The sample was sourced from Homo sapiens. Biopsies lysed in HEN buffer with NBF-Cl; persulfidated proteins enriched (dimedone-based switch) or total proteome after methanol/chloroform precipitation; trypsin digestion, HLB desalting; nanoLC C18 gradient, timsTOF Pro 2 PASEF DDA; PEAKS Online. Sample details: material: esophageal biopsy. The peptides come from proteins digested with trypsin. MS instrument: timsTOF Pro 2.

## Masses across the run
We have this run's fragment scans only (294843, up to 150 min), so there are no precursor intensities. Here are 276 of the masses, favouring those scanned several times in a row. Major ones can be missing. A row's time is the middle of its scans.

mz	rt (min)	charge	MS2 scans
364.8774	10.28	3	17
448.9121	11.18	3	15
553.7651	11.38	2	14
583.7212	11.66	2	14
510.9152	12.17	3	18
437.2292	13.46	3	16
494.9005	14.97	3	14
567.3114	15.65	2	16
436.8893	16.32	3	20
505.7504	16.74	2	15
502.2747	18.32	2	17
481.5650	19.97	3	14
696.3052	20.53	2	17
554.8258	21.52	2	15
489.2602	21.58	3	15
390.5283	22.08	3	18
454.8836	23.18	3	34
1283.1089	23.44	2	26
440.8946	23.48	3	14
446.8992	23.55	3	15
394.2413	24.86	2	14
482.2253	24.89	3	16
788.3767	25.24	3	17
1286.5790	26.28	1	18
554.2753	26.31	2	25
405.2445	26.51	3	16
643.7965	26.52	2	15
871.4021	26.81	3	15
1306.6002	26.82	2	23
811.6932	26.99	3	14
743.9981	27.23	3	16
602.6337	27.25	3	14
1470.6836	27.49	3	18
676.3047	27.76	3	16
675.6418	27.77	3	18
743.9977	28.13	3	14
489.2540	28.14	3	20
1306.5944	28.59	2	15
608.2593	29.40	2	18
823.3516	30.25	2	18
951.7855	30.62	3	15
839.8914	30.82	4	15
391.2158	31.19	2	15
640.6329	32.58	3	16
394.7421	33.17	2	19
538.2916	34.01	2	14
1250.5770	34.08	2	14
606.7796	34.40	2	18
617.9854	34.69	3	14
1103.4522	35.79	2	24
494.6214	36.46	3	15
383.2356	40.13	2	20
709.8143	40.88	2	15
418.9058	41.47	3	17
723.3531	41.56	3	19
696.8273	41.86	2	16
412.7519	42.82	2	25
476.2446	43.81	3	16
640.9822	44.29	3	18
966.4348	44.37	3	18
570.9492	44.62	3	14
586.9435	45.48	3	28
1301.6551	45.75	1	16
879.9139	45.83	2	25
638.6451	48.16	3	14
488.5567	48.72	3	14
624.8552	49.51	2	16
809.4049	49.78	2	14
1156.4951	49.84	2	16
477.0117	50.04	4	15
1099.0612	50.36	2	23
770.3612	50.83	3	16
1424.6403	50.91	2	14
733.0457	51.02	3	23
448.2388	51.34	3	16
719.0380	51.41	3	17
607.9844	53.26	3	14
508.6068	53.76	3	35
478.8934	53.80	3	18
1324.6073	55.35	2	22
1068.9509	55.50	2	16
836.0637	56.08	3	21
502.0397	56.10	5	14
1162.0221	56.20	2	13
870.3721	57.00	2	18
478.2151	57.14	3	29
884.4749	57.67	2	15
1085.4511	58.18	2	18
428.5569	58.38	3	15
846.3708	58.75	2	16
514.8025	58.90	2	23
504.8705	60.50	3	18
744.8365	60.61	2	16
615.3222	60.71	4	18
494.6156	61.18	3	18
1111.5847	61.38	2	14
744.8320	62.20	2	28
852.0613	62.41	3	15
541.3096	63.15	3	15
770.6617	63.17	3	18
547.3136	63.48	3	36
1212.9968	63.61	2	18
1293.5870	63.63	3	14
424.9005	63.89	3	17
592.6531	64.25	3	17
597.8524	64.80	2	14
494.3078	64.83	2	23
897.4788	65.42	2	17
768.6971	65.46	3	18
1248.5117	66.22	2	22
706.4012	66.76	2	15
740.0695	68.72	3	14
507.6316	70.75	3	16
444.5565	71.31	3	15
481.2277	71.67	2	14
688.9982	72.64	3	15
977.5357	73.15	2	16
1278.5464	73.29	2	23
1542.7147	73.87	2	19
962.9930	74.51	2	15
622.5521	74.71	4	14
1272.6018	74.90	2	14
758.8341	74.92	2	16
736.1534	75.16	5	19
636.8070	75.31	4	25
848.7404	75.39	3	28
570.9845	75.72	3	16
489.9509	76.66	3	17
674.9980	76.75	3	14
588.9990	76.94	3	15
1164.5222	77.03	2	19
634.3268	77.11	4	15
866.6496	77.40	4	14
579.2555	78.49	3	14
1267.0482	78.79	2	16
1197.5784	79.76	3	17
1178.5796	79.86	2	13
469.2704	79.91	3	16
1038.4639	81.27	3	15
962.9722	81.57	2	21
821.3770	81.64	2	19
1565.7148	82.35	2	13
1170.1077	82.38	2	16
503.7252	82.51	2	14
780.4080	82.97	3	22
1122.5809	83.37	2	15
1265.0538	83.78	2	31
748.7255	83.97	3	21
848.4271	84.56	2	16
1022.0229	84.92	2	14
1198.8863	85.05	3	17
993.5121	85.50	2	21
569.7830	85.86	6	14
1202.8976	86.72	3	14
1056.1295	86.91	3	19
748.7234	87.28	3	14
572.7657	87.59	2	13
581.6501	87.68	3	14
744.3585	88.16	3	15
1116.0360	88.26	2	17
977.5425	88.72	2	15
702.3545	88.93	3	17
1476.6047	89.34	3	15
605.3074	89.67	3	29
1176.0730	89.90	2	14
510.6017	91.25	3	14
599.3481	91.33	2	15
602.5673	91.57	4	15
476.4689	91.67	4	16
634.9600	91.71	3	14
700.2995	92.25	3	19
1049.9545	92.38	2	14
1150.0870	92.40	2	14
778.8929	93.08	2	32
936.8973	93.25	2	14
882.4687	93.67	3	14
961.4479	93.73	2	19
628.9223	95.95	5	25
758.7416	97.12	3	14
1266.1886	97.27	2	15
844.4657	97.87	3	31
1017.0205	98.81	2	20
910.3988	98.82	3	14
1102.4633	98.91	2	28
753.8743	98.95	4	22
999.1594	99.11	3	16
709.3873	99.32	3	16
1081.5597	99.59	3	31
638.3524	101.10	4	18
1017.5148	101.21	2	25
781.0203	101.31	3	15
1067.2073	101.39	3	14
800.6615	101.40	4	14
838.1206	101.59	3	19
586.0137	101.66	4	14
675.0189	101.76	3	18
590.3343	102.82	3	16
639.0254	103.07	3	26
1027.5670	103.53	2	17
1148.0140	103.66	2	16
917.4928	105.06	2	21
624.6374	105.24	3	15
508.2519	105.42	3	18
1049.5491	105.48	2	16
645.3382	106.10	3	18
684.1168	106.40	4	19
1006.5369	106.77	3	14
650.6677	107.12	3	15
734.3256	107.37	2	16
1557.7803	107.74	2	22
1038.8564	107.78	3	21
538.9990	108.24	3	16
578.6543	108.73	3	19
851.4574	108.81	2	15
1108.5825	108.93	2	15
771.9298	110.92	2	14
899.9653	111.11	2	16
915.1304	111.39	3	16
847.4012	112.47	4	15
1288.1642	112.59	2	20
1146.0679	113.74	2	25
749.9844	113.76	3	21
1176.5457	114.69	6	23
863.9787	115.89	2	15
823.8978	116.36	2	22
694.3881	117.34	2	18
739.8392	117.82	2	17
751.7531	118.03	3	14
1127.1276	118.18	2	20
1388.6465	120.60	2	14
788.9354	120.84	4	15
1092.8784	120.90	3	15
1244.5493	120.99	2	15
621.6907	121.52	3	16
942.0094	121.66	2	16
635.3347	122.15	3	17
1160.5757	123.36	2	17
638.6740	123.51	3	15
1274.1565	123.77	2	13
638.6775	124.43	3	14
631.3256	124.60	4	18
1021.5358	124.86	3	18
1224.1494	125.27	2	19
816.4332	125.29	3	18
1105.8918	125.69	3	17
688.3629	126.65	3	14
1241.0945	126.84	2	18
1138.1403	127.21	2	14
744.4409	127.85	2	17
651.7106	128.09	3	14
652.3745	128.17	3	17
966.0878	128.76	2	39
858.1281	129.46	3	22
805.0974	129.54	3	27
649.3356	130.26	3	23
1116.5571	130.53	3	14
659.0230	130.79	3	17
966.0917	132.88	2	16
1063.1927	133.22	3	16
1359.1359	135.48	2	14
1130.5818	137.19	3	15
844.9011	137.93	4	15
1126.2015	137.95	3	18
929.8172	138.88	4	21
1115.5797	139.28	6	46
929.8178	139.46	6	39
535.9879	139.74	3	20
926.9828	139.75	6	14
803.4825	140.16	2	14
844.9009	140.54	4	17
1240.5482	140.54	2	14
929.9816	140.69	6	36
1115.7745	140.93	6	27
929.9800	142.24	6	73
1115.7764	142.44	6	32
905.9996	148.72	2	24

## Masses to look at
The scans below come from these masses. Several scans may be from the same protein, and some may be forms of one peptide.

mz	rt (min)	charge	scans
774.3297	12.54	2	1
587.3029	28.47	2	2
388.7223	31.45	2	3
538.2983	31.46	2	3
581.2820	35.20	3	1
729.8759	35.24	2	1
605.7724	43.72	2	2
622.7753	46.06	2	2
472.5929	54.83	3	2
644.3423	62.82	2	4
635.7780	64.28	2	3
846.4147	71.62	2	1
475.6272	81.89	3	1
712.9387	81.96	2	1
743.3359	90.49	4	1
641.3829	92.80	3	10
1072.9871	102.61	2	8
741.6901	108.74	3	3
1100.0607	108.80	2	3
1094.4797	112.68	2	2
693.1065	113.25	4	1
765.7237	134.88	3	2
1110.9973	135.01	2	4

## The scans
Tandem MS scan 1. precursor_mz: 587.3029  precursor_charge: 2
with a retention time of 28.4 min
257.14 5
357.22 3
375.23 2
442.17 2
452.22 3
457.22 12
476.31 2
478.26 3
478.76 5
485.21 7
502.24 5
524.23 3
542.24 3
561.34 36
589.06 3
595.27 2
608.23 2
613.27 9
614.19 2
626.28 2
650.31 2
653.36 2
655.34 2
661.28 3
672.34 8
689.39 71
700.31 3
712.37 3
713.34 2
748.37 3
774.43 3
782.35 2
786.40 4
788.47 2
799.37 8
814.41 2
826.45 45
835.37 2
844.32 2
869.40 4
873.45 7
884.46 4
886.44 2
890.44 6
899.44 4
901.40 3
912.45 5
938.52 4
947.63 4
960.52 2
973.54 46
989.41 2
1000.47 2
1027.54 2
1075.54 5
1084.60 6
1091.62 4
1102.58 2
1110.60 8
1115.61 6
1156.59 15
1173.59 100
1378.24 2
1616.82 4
Call: AEFHQSVISR
How sure: 99%
Labelled peaks: y(3)+ 375.23; y(5)+ 561.34; y(6)+ 689.39; y(7)+ 826.45; y(8)+ 973.54; y(9)+ 1102.58; b(4)+ 485.21; b(5)+ 613.27; b(6)+ 700.31; b(7)+ 799.37; b(8)+ 912.45; y(3)-H2O+ 357.22; y(8)-H2O++ 478.26; y(8)-NH3++ 478.76; b(5)-H2O+ 595.27; b(7)-NH3+ 782.35; a(4)+ 457.22; a(8)+ 884.46; int. EFHQ 542.24

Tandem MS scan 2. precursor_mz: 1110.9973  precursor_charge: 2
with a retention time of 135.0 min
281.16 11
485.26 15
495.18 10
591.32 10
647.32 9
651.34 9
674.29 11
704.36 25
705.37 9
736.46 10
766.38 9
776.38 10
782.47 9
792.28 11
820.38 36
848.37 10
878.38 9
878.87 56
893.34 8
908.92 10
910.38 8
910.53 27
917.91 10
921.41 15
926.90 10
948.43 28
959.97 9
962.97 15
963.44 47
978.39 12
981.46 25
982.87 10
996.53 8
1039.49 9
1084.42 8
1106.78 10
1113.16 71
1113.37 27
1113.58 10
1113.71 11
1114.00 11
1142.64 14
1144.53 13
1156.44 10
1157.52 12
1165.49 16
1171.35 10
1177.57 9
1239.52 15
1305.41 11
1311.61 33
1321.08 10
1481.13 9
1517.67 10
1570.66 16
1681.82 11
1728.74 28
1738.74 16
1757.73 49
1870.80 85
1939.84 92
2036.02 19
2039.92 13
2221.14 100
Call: FQVTDLDEEYTDNWLAVY
How sure: 80%
Labelled peaks: y(5)+ 651.34; y(8)+ 981.46; y(9)+ 1144.53; y(12)+ 1517.67; b(6)+ 704.36; b(8)+ 948.43; b(13)+ 1570.66; b(17)+ 2039.92; y(14)-NH3+ 1728.74; b(14)-H2O+ 1738.74

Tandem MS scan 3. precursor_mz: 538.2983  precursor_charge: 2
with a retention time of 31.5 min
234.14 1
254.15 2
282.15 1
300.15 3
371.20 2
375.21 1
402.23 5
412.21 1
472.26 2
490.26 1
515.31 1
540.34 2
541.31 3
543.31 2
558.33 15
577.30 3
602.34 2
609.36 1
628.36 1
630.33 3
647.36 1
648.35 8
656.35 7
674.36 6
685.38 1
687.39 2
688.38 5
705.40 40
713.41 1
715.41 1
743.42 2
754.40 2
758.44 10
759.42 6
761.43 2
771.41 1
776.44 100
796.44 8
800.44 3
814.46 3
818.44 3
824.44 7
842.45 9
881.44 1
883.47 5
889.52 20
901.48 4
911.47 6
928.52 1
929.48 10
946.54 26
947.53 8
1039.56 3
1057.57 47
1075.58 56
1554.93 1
Call: EGIAFRPASK
How sure: 99%
Labelled peaks: y(2)+ 234.14; y(4)+ 402.23; y(5)+ 558.33; y(6)+ 705.40; y(7)+ 776.44; y(8)+ 889.52; y(9)+ 946.54; b(3)+ 300.15; b(4)+ 371.20; b(6)+ 674.36; b(7)+ 771.41; b(8)+ 842.45; b(9)+ 929.48; y(5)-NH3+ 541.31; y(6)-H2O+ 687.39; y(6)-NH3+ 688.38; y(9)-H2O+ 928.52; b(3)-H2O+ 282.15; b(6)-H2O+ 656.35; b(8)-H2O+ 824.44; b(9)-H2O+ 911.47; a(7)+ 743.42; a(8)+ 814.46; a(9)+ 901.48; precursor+ 1075.58; int. AFR 375.21; int. AFRP 472.26

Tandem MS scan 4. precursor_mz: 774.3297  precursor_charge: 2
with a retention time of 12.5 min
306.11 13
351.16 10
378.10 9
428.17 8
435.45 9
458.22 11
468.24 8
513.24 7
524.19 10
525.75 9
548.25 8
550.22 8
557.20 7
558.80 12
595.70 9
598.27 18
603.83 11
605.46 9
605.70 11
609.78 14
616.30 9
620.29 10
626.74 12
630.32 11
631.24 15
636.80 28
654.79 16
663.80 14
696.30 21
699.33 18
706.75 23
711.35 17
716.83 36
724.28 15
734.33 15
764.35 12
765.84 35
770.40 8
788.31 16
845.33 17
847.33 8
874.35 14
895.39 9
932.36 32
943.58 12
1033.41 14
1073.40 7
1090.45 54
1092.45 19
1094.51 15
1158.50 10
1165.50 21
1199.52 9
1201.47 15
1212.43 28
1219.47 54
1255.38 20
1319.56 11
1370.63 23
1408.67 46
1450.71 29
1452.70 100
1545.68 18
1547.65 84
Call: GTAVEGTSGM(+31.99)EM(+15.99)TTK
How sure: 35%
Labelled peaks: y(6)+ 788.31; y(7)+ 845.33; y(8)+ 932.36; y(9)+ 1033.41; y(10)+ 1090.45; y(11)+ 1219.47; b(5)+ 458.22; b(7)+ 616.30; y(10)-NH3+ 1073.40; y(11)-H2O+ 1201.47; b(7)-H2O+ 598.27; precursor+ 1547.65

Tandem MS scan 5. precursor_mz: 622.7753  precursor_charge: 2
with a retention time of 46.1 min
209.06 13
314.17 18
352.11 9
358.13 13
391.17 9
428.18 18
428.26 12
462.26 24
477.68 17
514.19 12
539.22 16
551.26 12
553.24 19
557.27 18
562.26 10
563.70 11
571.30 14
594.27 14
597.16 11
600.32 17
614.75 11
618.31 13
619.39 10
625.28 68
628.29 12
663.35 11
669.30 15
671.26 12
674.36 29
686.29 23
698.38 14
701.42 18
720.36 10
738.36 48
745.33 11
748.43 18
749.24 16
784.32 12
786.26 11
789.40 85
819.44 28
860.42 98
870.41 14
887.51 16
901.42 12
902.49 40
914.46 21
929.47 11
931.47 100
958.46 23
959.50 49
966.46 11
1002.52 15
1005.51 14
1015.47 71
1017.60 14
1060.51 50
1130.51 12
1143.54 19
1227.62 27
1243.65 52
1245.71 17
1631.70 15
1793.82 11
Call: NDGGYLM(+31.99)IDSK
How sure: 90%
Labelled peaks: y(4)+ 462.26; y(5)+ 625.28; y(6)+ 738.36; y(7)+ 901.42; y(8)+ 958.46; y(9)+ 1015.47; y(10)+ 1130.51; y(6)-H2O+ 720.36

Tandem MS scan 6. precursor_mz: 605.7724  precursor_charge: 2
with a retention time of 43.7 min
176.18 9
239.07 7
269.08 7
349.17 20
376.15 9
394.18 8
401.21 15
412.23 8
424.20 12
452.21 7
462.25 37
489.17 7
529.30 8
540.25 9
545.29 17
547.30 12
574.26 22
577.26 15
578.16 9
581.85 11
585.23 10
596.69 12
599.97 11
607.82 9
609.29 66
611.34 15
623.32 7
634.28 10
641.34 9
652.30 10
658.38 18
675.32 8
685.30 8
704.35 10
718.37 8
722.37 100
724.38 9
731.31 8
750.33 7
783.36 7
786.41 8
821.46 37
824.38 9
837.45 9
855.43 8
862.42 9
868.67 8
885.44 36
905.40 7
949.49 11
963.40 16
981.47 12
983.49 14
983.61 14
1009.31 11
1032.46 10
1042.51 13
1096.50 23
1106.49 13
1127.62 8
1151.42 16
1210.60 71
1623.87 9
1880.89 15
Call: ND(-18.01)GGYLM(+15.99)IDSK
How sure: 80%
Labelled peaks: y(3)+ 349.17; y(4)+ 462.25; y(5)+ 609.29; y(6)+ 722.37; y(7)+ 885.44; y(10)+ 1096.50; b(3)+ 269.08; b(5)+ 489.17; y(5)-CH4SO+ 545.29; y(9)-H2O+ 981.47; y(10)-NH3++ 540.25; b(6)-NH3+ 585.23; int. M(+15.99)ID 376.15

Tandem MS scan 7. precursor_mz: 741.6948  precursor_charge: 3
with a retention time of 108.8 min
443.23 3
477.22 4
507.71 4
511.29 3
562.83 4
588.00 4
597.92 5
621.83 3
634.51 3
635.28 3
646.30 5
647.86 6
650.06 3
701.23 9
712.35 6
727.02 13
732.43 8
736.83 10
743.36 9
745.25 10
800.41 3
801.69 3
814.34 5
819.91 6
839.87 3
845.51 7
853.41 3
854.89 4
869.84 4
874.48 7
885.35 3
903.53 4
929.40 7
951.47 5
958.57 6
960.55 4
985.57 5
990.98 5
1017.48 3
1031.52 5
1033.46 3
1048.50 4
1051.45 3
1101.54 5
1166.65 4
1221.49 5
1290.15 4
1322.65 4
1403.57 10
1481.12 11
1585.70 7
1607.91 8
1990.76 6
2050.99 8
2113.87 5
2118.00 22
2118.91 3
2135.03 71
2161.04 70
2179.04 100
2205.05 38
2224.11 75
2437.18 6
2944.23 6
Call: no reliable match

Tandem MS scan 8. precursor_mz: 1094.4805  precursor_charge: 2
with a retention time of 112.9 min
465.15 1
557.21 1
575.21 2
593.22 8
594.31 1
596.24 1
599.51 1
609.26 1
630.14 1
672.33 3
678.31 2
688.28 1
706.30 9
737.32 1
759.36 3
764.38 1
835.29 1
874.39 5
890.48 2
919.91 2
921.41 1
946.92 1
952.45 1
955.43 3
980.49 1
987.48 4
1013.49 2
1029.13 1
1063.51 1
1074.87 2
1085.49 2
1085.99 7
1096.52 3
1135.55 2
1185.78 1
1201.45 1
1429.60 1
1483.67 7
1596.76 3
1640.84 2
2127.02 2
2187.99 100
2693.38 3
Call: DYADGAISM(+15.99)NFLDSYFSQK
How sure: 90%
Labelled peaks: y(5)+ 672.33; y(6)+ 759.36; y(7)+ 874.39; y(8)+ 987.48; y(16)++ 919.91; y(17)++ 955.43; b(6)+ 593.22; b(7)+ 706.30; b(13)+ 1429.60; y(17)-NH3++ 946.92; b(6)-H2O+ 575.21; b(7)-H2O+ 688.28; a(7)+ 678.31

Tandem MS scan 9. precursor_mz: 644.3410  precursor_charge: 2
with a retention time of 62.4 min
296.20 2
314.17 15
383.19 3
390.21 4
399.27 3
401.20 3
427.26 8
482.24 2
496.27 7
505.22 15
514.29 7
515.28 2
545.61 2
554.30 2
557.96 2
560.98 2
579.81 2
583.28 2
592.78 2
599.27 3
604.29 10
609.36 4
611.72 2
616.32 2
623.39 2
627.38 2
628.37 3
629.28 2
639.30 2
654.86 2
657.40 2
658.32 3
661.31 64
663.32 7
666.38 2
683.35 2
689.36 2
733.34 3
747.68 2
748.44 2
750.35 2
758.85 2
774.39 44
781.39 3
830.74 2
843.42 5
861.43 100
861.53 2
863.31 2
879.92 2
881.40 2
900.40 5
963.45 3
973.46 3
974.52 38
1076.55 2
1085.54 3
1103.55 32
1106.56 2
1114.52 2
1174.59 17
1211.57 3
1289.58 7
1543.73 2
Call: LAEISLGVDGEGK
How sure: 99%
Labelled peaks: y(5)+ 505.22; y(6)+ 604.29; y(7)+ 661.31; y(8)+ 774.39; y(9)+ 861.43; y(10)+ 974.52; y(11)+ 1103.55; y(12)+ 1174.59; b(3)+ 314.17; b(4)+ 427.26; b(5)+ 514.29; b(6)+ 627.38; y(9)-H2O+ 843.42; y(11)-H2O+ 1085.54; b(5)-H2O+ 496.27; b(6)-H2O+ 609.36; b(7)-H2O+ 666.38; int. AEIS 401.20

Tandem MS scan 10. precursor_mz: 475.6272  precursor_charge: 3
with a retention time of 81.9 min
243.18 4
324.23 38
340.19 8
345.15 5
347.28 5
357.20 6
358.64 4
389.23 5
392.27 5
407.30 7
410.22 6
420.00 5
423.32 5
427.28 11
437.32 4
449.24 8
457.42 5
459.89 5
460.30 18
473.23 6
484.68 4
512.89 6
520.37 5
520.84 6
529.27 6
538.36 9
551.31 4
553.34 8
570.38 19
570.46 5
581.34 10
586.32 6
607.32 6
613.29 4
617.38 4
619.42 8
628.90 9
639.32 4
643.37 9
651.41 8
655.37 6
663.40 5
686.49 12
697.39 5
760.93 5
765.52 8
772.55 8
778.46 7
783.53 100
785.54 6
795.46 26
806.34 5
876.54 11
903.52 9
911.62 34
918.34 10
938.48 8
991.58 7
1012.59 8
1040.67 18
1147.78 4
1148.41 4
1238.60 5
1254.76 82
Call: GLDVEKPLILTVK
How sure: 99%
Labelled peaks: y(6)+ 686.49; y(7)+ 783.53; y(7)++ 392.27; y(8)+ 911.62; y(9)+ 1040.67; y(9)++ 520.84; y(10)++ 570.38; y(11)+ 1254.76; y(7)-H2O+ 765.52; int. PLIL 437.32; int. PLILT 538.36

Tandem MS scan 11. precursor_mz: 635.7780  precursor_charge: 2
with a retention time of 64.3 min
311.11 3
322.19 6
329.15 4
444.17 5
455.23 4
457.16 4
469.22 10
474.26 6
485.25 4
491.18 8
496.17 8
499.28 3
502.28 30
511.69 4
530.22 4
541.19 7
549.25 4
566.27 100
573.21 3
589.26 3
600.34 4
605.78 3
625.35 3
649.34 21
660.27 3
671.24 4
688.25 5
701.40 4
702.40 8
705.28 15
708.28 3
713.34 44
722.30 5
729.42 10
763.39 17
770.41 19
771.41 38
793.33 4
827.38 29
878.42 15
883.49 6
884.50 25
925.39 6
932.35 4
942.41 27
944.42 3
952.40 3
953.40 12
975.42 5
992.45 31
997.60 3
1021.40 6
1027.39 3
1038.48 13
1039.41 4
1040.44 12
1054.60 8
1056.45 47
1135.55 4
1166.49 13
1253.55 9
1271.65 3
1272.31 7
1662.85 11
Call: DVNDNFPM(+15.99)FR
How sure: 99%
Labelled peaks: y(2)+ 322.19; y(3)+ 469.22; y(4)+ 566.27; y(5)+ 713.34; y(6)+ 827.38; y(7)+ 942.41; y(8)+ 1056.45; b(3)+ 329.15; b(4)+ 444.17; b(6)+ 705.28; y(4)-CH4SO+ 502.28; y(4)-NH3+ 549.25; y(5)-CH4SO+ 649.34; y(6)-CH4SO+ 763.39; y(7)-NH3+ 925.39; y(8)-CH4SO+ 992.45; y(8)-NH3+ 1039.41; b(5)-NH3+ 541.19; b(6)-NH3+ 688.25; b(8)-NH3+ 932.35; int. NDNF 491.18

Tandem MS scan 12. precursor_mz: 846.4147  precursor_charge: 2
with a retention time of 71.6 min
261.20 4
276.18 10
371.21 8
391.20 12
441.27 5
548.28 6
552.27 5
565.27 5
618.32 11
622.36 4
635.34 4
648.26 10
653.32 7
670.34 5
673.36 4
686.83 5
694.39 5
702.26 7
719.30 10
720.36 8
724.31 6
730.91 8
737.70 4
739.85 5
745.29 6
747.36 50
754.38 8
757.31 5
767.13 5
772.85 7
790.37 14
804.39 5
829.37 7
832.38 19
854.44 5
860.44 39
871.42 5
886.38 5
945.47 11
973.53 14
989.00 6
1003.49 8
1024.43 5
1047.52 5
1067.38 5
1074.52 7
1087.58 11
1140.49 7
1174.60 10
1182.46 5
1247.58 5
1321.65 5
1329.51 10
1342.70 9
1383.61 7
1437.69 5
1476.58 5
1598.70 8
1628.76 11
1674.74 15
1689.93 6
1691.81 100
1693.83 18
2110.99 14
Call: IAADM(+15.99)SNIIENLDTR
How sure: 99%
Labelled peaks: y(5)+ 618.32; y(6)+ 747.36; y(7)+ 860.44; y(8)+ 973.53; y(9)+ 1087.58; y(10)+ 1174.60; y(11)+ 1321.65; b(7)+ 719.30; b(8)+ 832.38; b(9)+ 945.47; b(10)+ 1074.52; a(8)+ 804.39

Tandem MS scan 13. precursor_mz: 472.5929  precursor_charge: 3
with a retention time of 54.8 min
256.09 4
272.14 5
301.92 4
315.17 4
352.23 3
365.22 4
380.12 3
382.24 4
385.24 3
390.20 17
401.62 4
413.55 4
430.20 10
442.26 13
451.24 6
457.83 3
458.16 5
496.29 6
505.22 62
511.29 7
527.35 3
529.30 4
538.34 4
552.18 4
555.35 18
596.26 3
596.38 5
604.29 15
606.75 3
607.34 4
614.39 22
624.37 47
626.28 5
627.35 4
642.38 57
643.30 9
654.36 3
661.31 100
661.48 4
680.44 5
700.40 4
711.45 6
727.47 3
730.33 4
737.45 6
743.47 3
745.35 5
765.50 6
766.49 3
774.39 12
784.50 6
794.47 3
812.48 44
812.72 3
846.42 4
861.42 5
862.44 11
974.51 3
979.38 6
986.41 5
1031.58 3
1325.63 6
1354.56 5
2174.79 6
Against scan 9, the neutral mass is about 128.09 Da heavier. The peaks in common include that scan's y(5)+, y(6)+, y(7)+, y(8)+, y(9)+ and y(10)+. Moved by the same mass: that scan's b(3)+ to 442.26 (b(4)+ here), b(4)+ to 555.35 (b(5)+ here), b(5)+ to 642.38 (b(6)+ here).
Call: KLAEISLGVDGEGK
How sure: 99%
Labelled peaks: y(4)+ 390.20; y(5)+ 505.22; y(6)+ 604.29; y(7)+ 661.31; y(8)+ 774.39; y(9)+ 861.42; y(10)+ 974.51; b(4)+ 442.26; b(5)+ 555.35; b(6)+ 642.38; b(8)+ 812.48; y(3)-H2O+ 315.17; y(7)-H2O+ 643.30; b(6)-H2O+ 624.37; b(7)-H2O+ 737.45; b(8)-H2O+ 794.47; a(5)+ 527.35

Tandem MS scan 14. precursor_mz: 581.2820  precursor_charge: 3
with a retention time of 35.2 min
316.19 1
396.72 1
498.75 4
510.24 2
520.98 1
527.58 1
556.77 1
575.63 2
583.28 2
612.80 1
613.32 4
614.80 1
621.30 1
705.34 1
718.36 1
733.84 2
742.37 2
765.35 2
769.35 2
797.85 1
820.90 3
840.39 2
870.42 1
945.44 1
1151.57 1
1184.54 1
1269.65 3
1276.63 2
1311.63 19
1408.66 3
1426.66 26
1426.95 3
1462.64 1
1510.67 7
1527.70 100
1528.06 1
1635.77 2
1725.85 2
Call: TLTN(+0.98)SLDREQASSYR
How sure: 98%
Labelled peaks: y(5)+ 583.28; y(7)+ 840.39; y(8)++ 498.75; y(10)++ 612.80; y(11)+ 1311.63; y(12)+ 1426.66; y(13)+ 1527.70; y(14)++ 820.90; b(3)+ 316.19; y(12)-H2O+ 1408.66; y(13)-NH3+ 1510.67; b(6)-H2O+ 613.32

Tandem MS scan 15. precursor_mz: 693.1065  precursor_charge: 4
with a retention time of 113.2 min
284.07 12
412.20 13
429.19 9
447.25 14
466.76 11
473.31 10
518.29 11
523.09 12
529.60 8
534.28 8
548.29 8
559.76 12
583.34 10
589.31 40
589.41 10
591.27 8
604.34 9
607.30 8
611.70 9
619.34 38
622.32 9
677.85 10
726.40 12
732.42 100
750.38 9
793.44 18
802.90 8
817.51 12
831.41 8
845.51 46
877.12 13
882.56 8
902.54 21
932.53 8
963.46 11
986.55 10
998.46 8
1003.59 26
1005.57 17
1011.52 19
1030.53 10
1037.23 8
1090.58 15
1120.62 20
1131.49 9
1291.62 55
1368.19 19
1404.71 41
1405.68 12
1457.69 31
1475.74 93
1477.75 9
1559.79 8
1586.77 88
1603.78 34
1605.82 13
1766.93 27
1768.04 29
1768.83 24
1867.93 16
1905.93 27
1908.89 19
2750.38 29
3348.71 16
Call: KLVDYILGTYQAIDEDTNKAASNVK
How sure: 99%
Labelled peaks: y(4)+ 447.25; y(5)+ 518.29; y(9)+ 932.53; y(9)++ 466.76; y(12)+ 1291.62; y(13)+ 1404.71; y(14)+ 1475.74; y(15)+ 1603.78; y(17)+ 1867.93; b(5)+ 619.34; b(6)+ 732.42; b(7)+ 845.51; b(8)+ 902.54; b(9)+ 1003.59; y(10)-NH3+ 1030.53; y(15)-NH3+ 1586.77; b(9)-NH3+ 986.55

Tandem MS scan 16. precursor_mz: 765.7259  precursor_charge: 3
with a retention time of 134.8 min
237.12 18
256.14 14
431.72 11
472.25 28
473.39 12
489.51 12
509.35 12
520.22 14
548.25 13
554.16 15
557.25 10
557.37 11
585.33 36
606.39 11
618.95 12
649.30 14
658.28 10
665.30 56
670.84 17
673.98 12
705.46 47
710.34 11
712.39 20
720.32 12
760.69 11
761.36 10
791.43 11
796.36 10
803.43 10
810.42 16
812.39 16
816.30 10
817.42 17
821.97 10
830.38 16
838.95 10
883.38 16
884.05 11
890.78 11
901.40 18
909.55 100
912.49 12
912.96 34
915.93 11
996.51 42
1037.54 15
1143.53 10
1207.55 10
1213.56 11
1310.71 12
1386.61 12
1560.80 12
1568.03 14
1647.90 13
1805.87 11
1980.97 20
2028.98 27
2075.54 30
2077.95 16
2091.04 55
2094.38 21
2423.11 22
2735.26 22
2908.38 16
Call: YTGPYTFALEDQPVKLPAVW
How sure: 90%
Labelled peaks: y(4)+ 472.25; y(5)+ 585.33; y(8)+ 909.55; b(7)+ 830.38; b(8)+ 901.40; b(10)+ 1143.53; b(12)+ 1386.61; b(18)++ 996.51; b(19)+ 2091.04; b(6)-H2O+ 665.30; b(8)-H2O+ 883.38; b(16)-H2O+ 1805.87; b(19)-NH3++ 1037.54; a(2)+ 237.12; int. PVKLPA 606.39

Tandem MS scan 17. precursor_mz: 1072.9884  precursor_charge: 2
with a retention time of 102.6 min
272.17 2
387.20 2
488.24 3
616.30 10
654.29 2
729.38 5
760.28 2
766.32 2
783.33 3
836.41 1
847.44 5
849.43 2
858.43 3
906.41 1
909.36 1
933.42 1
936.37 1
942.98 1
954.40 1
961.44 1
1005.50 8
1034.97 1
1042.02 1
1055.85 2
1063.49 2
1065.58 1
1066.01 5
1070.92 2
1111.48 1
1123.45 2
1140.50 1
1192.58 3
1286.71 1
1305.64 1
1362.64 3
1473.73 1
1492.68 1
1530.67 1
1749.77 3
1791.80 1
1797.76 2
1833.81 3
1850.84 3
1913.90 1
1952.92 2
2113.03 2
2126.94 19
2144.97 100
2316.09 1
Call: FFTSGNEGNWFEIQTDPR
How sure: 99%
Labelled peaks: y(2)+ 272.17; y(3)+ 387.20; y(4)+ 488.24; y(5)+ 616.30; y(6)+ 729.38; y(7)+ 858.43; y(8)+ 1005.50; y(10)+ 1305.64; y(11)+ 1362.64; y(15)+ 1749.77; y(16)+ 1850.84; b(6)+ 654.29; b(7)+ 783.33; b(9)+ 954.40; y(16)-NH3+ 1833.81; b(7)-NH3+ 766.32; b(9)-H2O+ 936.37; b(10)-NH3+ 1123.45; precursor+ 2144.97

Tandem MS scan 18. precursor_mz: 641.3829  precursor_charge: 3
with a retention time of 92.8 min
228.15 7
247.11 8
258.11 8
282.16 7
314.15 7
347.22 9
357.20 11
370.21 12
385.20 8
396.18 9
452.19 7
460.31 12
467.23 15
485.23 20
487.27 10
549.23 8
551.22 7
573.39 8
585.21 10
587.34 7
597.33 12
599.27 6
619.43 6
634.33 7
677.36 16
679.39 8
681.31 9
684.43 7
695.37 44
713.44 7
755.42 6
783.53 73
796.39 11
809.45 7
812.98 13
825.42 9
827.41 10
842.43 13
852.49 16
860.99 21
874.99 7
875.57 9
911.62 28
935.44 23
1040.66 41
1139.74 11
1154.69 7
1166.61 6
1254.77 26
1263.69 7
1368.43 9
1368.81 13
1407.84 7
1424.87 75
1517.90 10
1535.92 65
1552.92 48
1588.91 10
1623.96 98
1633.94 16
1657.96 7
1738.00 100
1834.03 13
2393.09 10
Compared with scan 10, the neutral mass is about 497.27 Da heavier. Recurring here: scan 10's y(7)+, y(8)+, y(9)+ and y(11)+.
Call: ALNAQGLDVEKPLILTVK
How sure: 99%
Labelled peaks: y(3)+ 347.22; y(4)+ 460.31; y(5)+ 573.39; y(7)+ 783.53; y(8)+ 911.62; y(9)+ 1040.66; y(10)+ 1139.74; y(11)+ 1254.77; y(12)++ 684.43; y(13)+ 1424.87; y(14)+ 1552.92; y(15)+ 1623.96; y(16)+ 1738.00; b(4)+ 370.21; y(13)-NH3+ 1407.84; y(14)-NH3+ 1535.92; y(16)-NH3++ 860.99; y(17)-NH3+ 1834.03

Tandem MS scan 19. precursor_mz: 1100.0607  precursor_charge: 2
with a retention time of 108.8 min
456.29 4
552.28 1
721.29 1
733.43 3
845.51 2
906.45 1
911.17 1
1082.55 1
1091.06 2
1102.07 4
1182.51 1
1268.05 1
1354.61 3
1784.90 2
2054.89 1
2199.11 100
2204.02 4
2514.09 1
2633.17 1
Call: KLVDYILGTYQAIDEDTNK
How sure: 60%
Labelled peaks: y(6)+ 721.29; y(12)+ 1354.61; b(7)+ 845.51; precursor-H2O++ 1091.06; precursor+ 2199.11

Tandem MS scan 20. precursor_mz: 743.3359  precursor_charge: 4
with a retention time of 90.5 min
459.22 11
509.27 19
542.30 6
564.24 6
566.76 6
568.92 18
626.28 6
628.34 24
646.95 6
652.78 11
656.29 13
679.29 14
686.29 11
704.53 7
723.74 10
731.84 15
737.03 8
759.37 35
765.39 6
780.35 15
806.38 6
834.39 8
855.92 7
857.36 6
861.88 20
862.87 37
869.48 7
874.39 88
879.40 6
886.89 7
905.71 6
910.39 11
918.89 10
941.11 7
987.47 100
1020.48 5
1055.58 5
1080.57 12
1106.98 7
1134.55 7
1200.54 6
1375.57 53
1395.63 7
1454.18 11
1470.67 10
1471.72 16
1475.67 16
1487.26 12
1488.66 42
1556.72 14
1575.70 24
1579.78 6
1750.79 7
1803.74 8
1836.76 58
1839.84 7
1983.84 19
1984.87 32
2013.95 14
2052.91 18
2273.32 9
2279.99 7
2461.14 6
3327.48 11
Compared with scan 8, the neutral mass is about 782.37 Da heavier. Recurring here: scan 8's y(6)+, y(7)+ and y(8)+. Moved by the same mass: that scan's b(6)+ to 1375.57 (b(14)+ here), b(7)+ to 1488.66 (b(15)+ here).
Call: HSTGGTNKDYADGAISM(+15.99)NFLDSYFSQK
How sure: 90%
Labelled peaks: y(4)+ 509.27; y(6)+ 759.37; y(7)+ 874.39; y(8)+ 987.47; y(9)+ 1134.55; y(11)+ 1395.63; b(11)++ 566.76; b(13)++ 652.78; b(14)+ 1375.57; b(15)+ 1488.66; b(16)+ 1575.70; b(17)++ 861.88; b(18)+ 1836.76; b(18)++ 918.89; b(19)+ 1983.84; y(7)-NH3+ 857.36; b(14)-H2O++ 679.29; b(15)-H2O+ 1470.67; b(18)-NH3++ 910.39; int. TNKD 459.22

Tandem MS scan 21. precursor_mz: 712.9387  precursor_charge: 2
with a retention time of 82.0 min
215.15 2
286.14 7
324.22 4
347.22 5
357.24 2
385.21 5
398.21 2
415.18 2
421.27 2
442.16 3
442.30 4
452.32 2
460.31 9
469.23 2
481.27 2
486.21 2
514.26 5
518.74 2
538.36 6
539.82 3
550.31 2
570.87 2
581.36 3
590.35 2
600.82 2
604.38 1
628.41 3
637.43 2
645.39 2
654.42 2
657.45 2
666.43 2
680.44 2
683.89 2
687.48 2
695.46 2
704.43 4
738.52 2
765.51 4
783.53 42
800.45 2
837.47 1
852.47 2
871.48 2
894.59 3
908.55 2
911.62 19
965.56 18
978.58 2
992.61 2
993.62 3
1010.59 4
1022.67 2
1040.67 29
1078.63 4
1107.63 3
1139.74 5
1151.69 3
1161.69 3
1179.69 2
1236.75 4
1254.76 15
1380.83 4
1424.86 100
The same neutral mass as scan 10, at another charge and at about the same time. Shared peaks include scan 10's y(7)+, y(8)+, y(9)+ and y(11)+.
Call: GLDVEKPLILTVK
How sure: 99%
Labelled peaks: y(3)+ 347.22; y(4)+ 460.31; y(7)+ 783.53; y(8)+ 911.62; y(9)+ 1040.67; y(10)+ 1139.74; y(11)+ 1254.76; b(3)+ 286.14; b(4)+ 385.21; b(5)+ 514.26; b(8)+ 852.47; b(9)+ 965.56; b(10)+ 1078.63; b(10)++ 539.82; b(11)+ 1179.69; b(11)++ 590.35; y(4)-H2O+ 442.30; y(7)-H2O+ 765.51; y(8)-NH3+ 894.59; y(9)-H2O+ 1022.67; y(11)-H2O+ 1236.75; b(11)-H2O+ 1161.69; a(11)+ 1151.69; precursor-NH3++ 704.43; precursor+ 1424.86; int. KPLI 452.32; int. PLILTV 637.43

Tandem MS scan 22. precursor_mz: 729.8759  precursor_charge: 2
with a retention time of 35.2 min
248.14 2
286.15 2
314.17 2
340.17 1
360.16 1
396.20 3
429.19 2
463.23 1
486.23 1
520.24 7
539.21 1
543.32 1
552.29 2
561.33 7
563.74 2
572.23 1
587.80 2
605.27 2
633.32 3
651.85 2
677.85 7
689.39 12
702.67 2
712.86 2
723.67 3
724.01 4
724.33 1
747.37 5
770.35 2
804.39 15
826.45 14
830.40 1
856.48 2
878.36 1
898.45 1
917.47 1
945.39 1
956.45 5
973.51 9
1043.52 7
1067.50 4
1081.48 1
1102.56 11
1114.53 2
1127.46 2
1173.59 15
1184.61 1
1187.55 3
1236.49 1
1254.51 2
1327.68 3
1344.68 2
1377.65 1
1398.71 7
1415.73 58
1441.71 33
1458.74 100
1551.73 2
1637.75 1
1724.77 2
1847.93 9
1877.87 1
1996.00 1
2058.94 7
Compared with scan 1, this peptide measures about 285.15 Da heavier. Recurring here: scan 1's y(5)+, y(6)+, y(7)+ and y(9)+. Moved by the same mass: that scan's b(4)+ to 770.35 (b(6)+ here).
Call: NK(+43.01)AEFHQSVISR
How sure: 90%
Labelled peaks: y(5)+ 561.33; y(6)+ 689.39; y(7)+ 826.45; y(8)+ 973.51; y(9)+ 1102.56; y(10)+ 1173.59; y(11)+ 1344.68; b(2)+ 286.15; b(4)+ 486.23; b(6)+ 770.35; y(5)-H2O+ 543.32; y(11)-NH3+ 1327.68; b(3)-NH3+ 340.17; b(9)-NH3+ 1067.50; precursor+ 1458.74

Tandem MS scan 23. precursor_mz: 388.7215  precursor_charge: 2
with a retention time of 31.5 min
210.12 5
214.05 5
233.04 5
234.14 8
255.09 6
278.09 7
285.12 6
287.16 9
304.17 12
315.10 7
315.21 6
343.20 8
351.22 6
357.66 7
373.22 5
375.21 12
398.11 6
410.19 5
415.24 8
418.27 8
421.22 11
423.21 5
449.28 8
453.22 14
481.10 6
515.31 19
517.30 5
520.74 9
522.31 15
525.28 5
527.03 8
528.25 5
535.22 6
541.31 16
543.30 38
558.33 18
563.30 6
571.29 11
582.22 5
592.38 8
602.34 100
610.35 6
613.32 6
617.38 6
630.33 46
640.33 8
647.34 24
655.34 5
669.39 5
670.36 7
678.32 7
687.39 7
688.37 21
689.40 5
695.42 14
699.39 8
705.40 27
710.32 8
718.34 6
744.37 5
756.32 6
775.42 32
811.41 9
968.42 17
Relative to scan 3, this peptide measures about 299.15 Da lighter. The peaks in common include that scan's y(2)+, y(5)+ and y(6)+. Moved by the same mass: that scan's b(6)+ to 375.21 (b(3)+ here), b(8)+ to 543.30 (b(5)+ here), b(9)+ to 630.33 (b(6)+ here).
Call: AFRPASK
How sure: 98%
Labelled peaks: y(2)+ 234.14; y(5)+ 558.33; y(6)+ 705.40; b(3)+ 375.21; b(5)+ 543.30; b(6)+ 630.33; y(5)-NH3+ 541.31; y(6)-H2O+ 687.39; y(6)-NH3+ 688.37; b(5)-H2O+ 525.28; a(5)+ 515.31; a(6)+ 602.34

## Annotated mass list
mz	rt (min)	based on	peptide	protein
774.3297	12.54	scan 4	GTAVEGTSGM(+31.99)EM(+15.99)TTK (only a guess)	DSG3, if the peptide is right
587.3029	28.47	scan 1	AEFHQSVISR	DSG3
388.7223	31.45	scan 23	AFRPASK	DSG3
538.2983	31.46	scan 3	EGIAFRPASK	DSG3
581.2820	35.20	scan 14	TLTN(+0.98)SLDREQASSYR	DSG3
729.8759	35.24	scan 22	NK(+43.01)AEFHQSVISR	DSG3
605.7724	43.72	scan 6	ND(-18.01)GGYLM(+15.99)IDSK (uncertain)	DSG3, if the peptide is right
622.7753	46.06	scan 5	NDGGYLM(+31.99)IDSK	DSG3
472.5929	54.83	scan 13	KLAEISLGVDGEGK	DSG3
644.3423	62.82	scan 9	LAEISLGVDGEGK	DSG3
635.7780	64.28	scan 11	DVNDNFPM(+15.99)FR	DSG3
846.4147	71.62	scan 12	IAADM(+15.99)SNIIENLDTR	PLD1
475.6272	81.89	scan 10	GLDVEKPLILTVK	DSG3
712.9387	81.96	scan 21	GLDVEKPLILTVK	DSG3
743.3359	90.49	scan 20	HSTGGTNKDYADGAISM(+15.99)NFLDSYFSQK	DSG3
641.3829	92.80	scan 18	ALNAQGLDVEKPLILTVK	DSG3
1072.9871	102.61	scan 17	FFTSGNEGNWFEIQTDPR	DSG3
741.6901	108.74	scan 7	unknown	-
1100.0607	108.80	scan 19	KLVDYILGTYQAIDEDTNK (uncertain)	DSG3, if the peptide is right
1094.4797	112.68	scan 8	DYADGAISM(+15.99)NFLDSYFSQK	DSG3
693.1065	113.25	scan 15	KLVDYILGTYQAIDEDTNKAASNVK	DSG3
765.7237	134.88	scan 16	YTGPYTFALEDQPVKLPAVW	DSG3
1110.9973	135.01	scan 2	FQVTDLDEEYTDNWLAVY (uncertain)	DSG3, if the peptide is right

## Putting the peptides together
- Scans 1, 3, 5, 8, 9, 10, 11, 13, 14, 15, 16, 17, 18, 20, 21, 22 and 23: 16 peptides of Desmoglein-3 (DSG3, P32926). These scans cover residues 129-146, 220-234, 259-268, 306-323, 351-362, 379-388, 400-424, 430-440, 520-539, 770-796 and 855-868 of its 999 residues. Scans 2, 4, 6 and 19 may belong here too.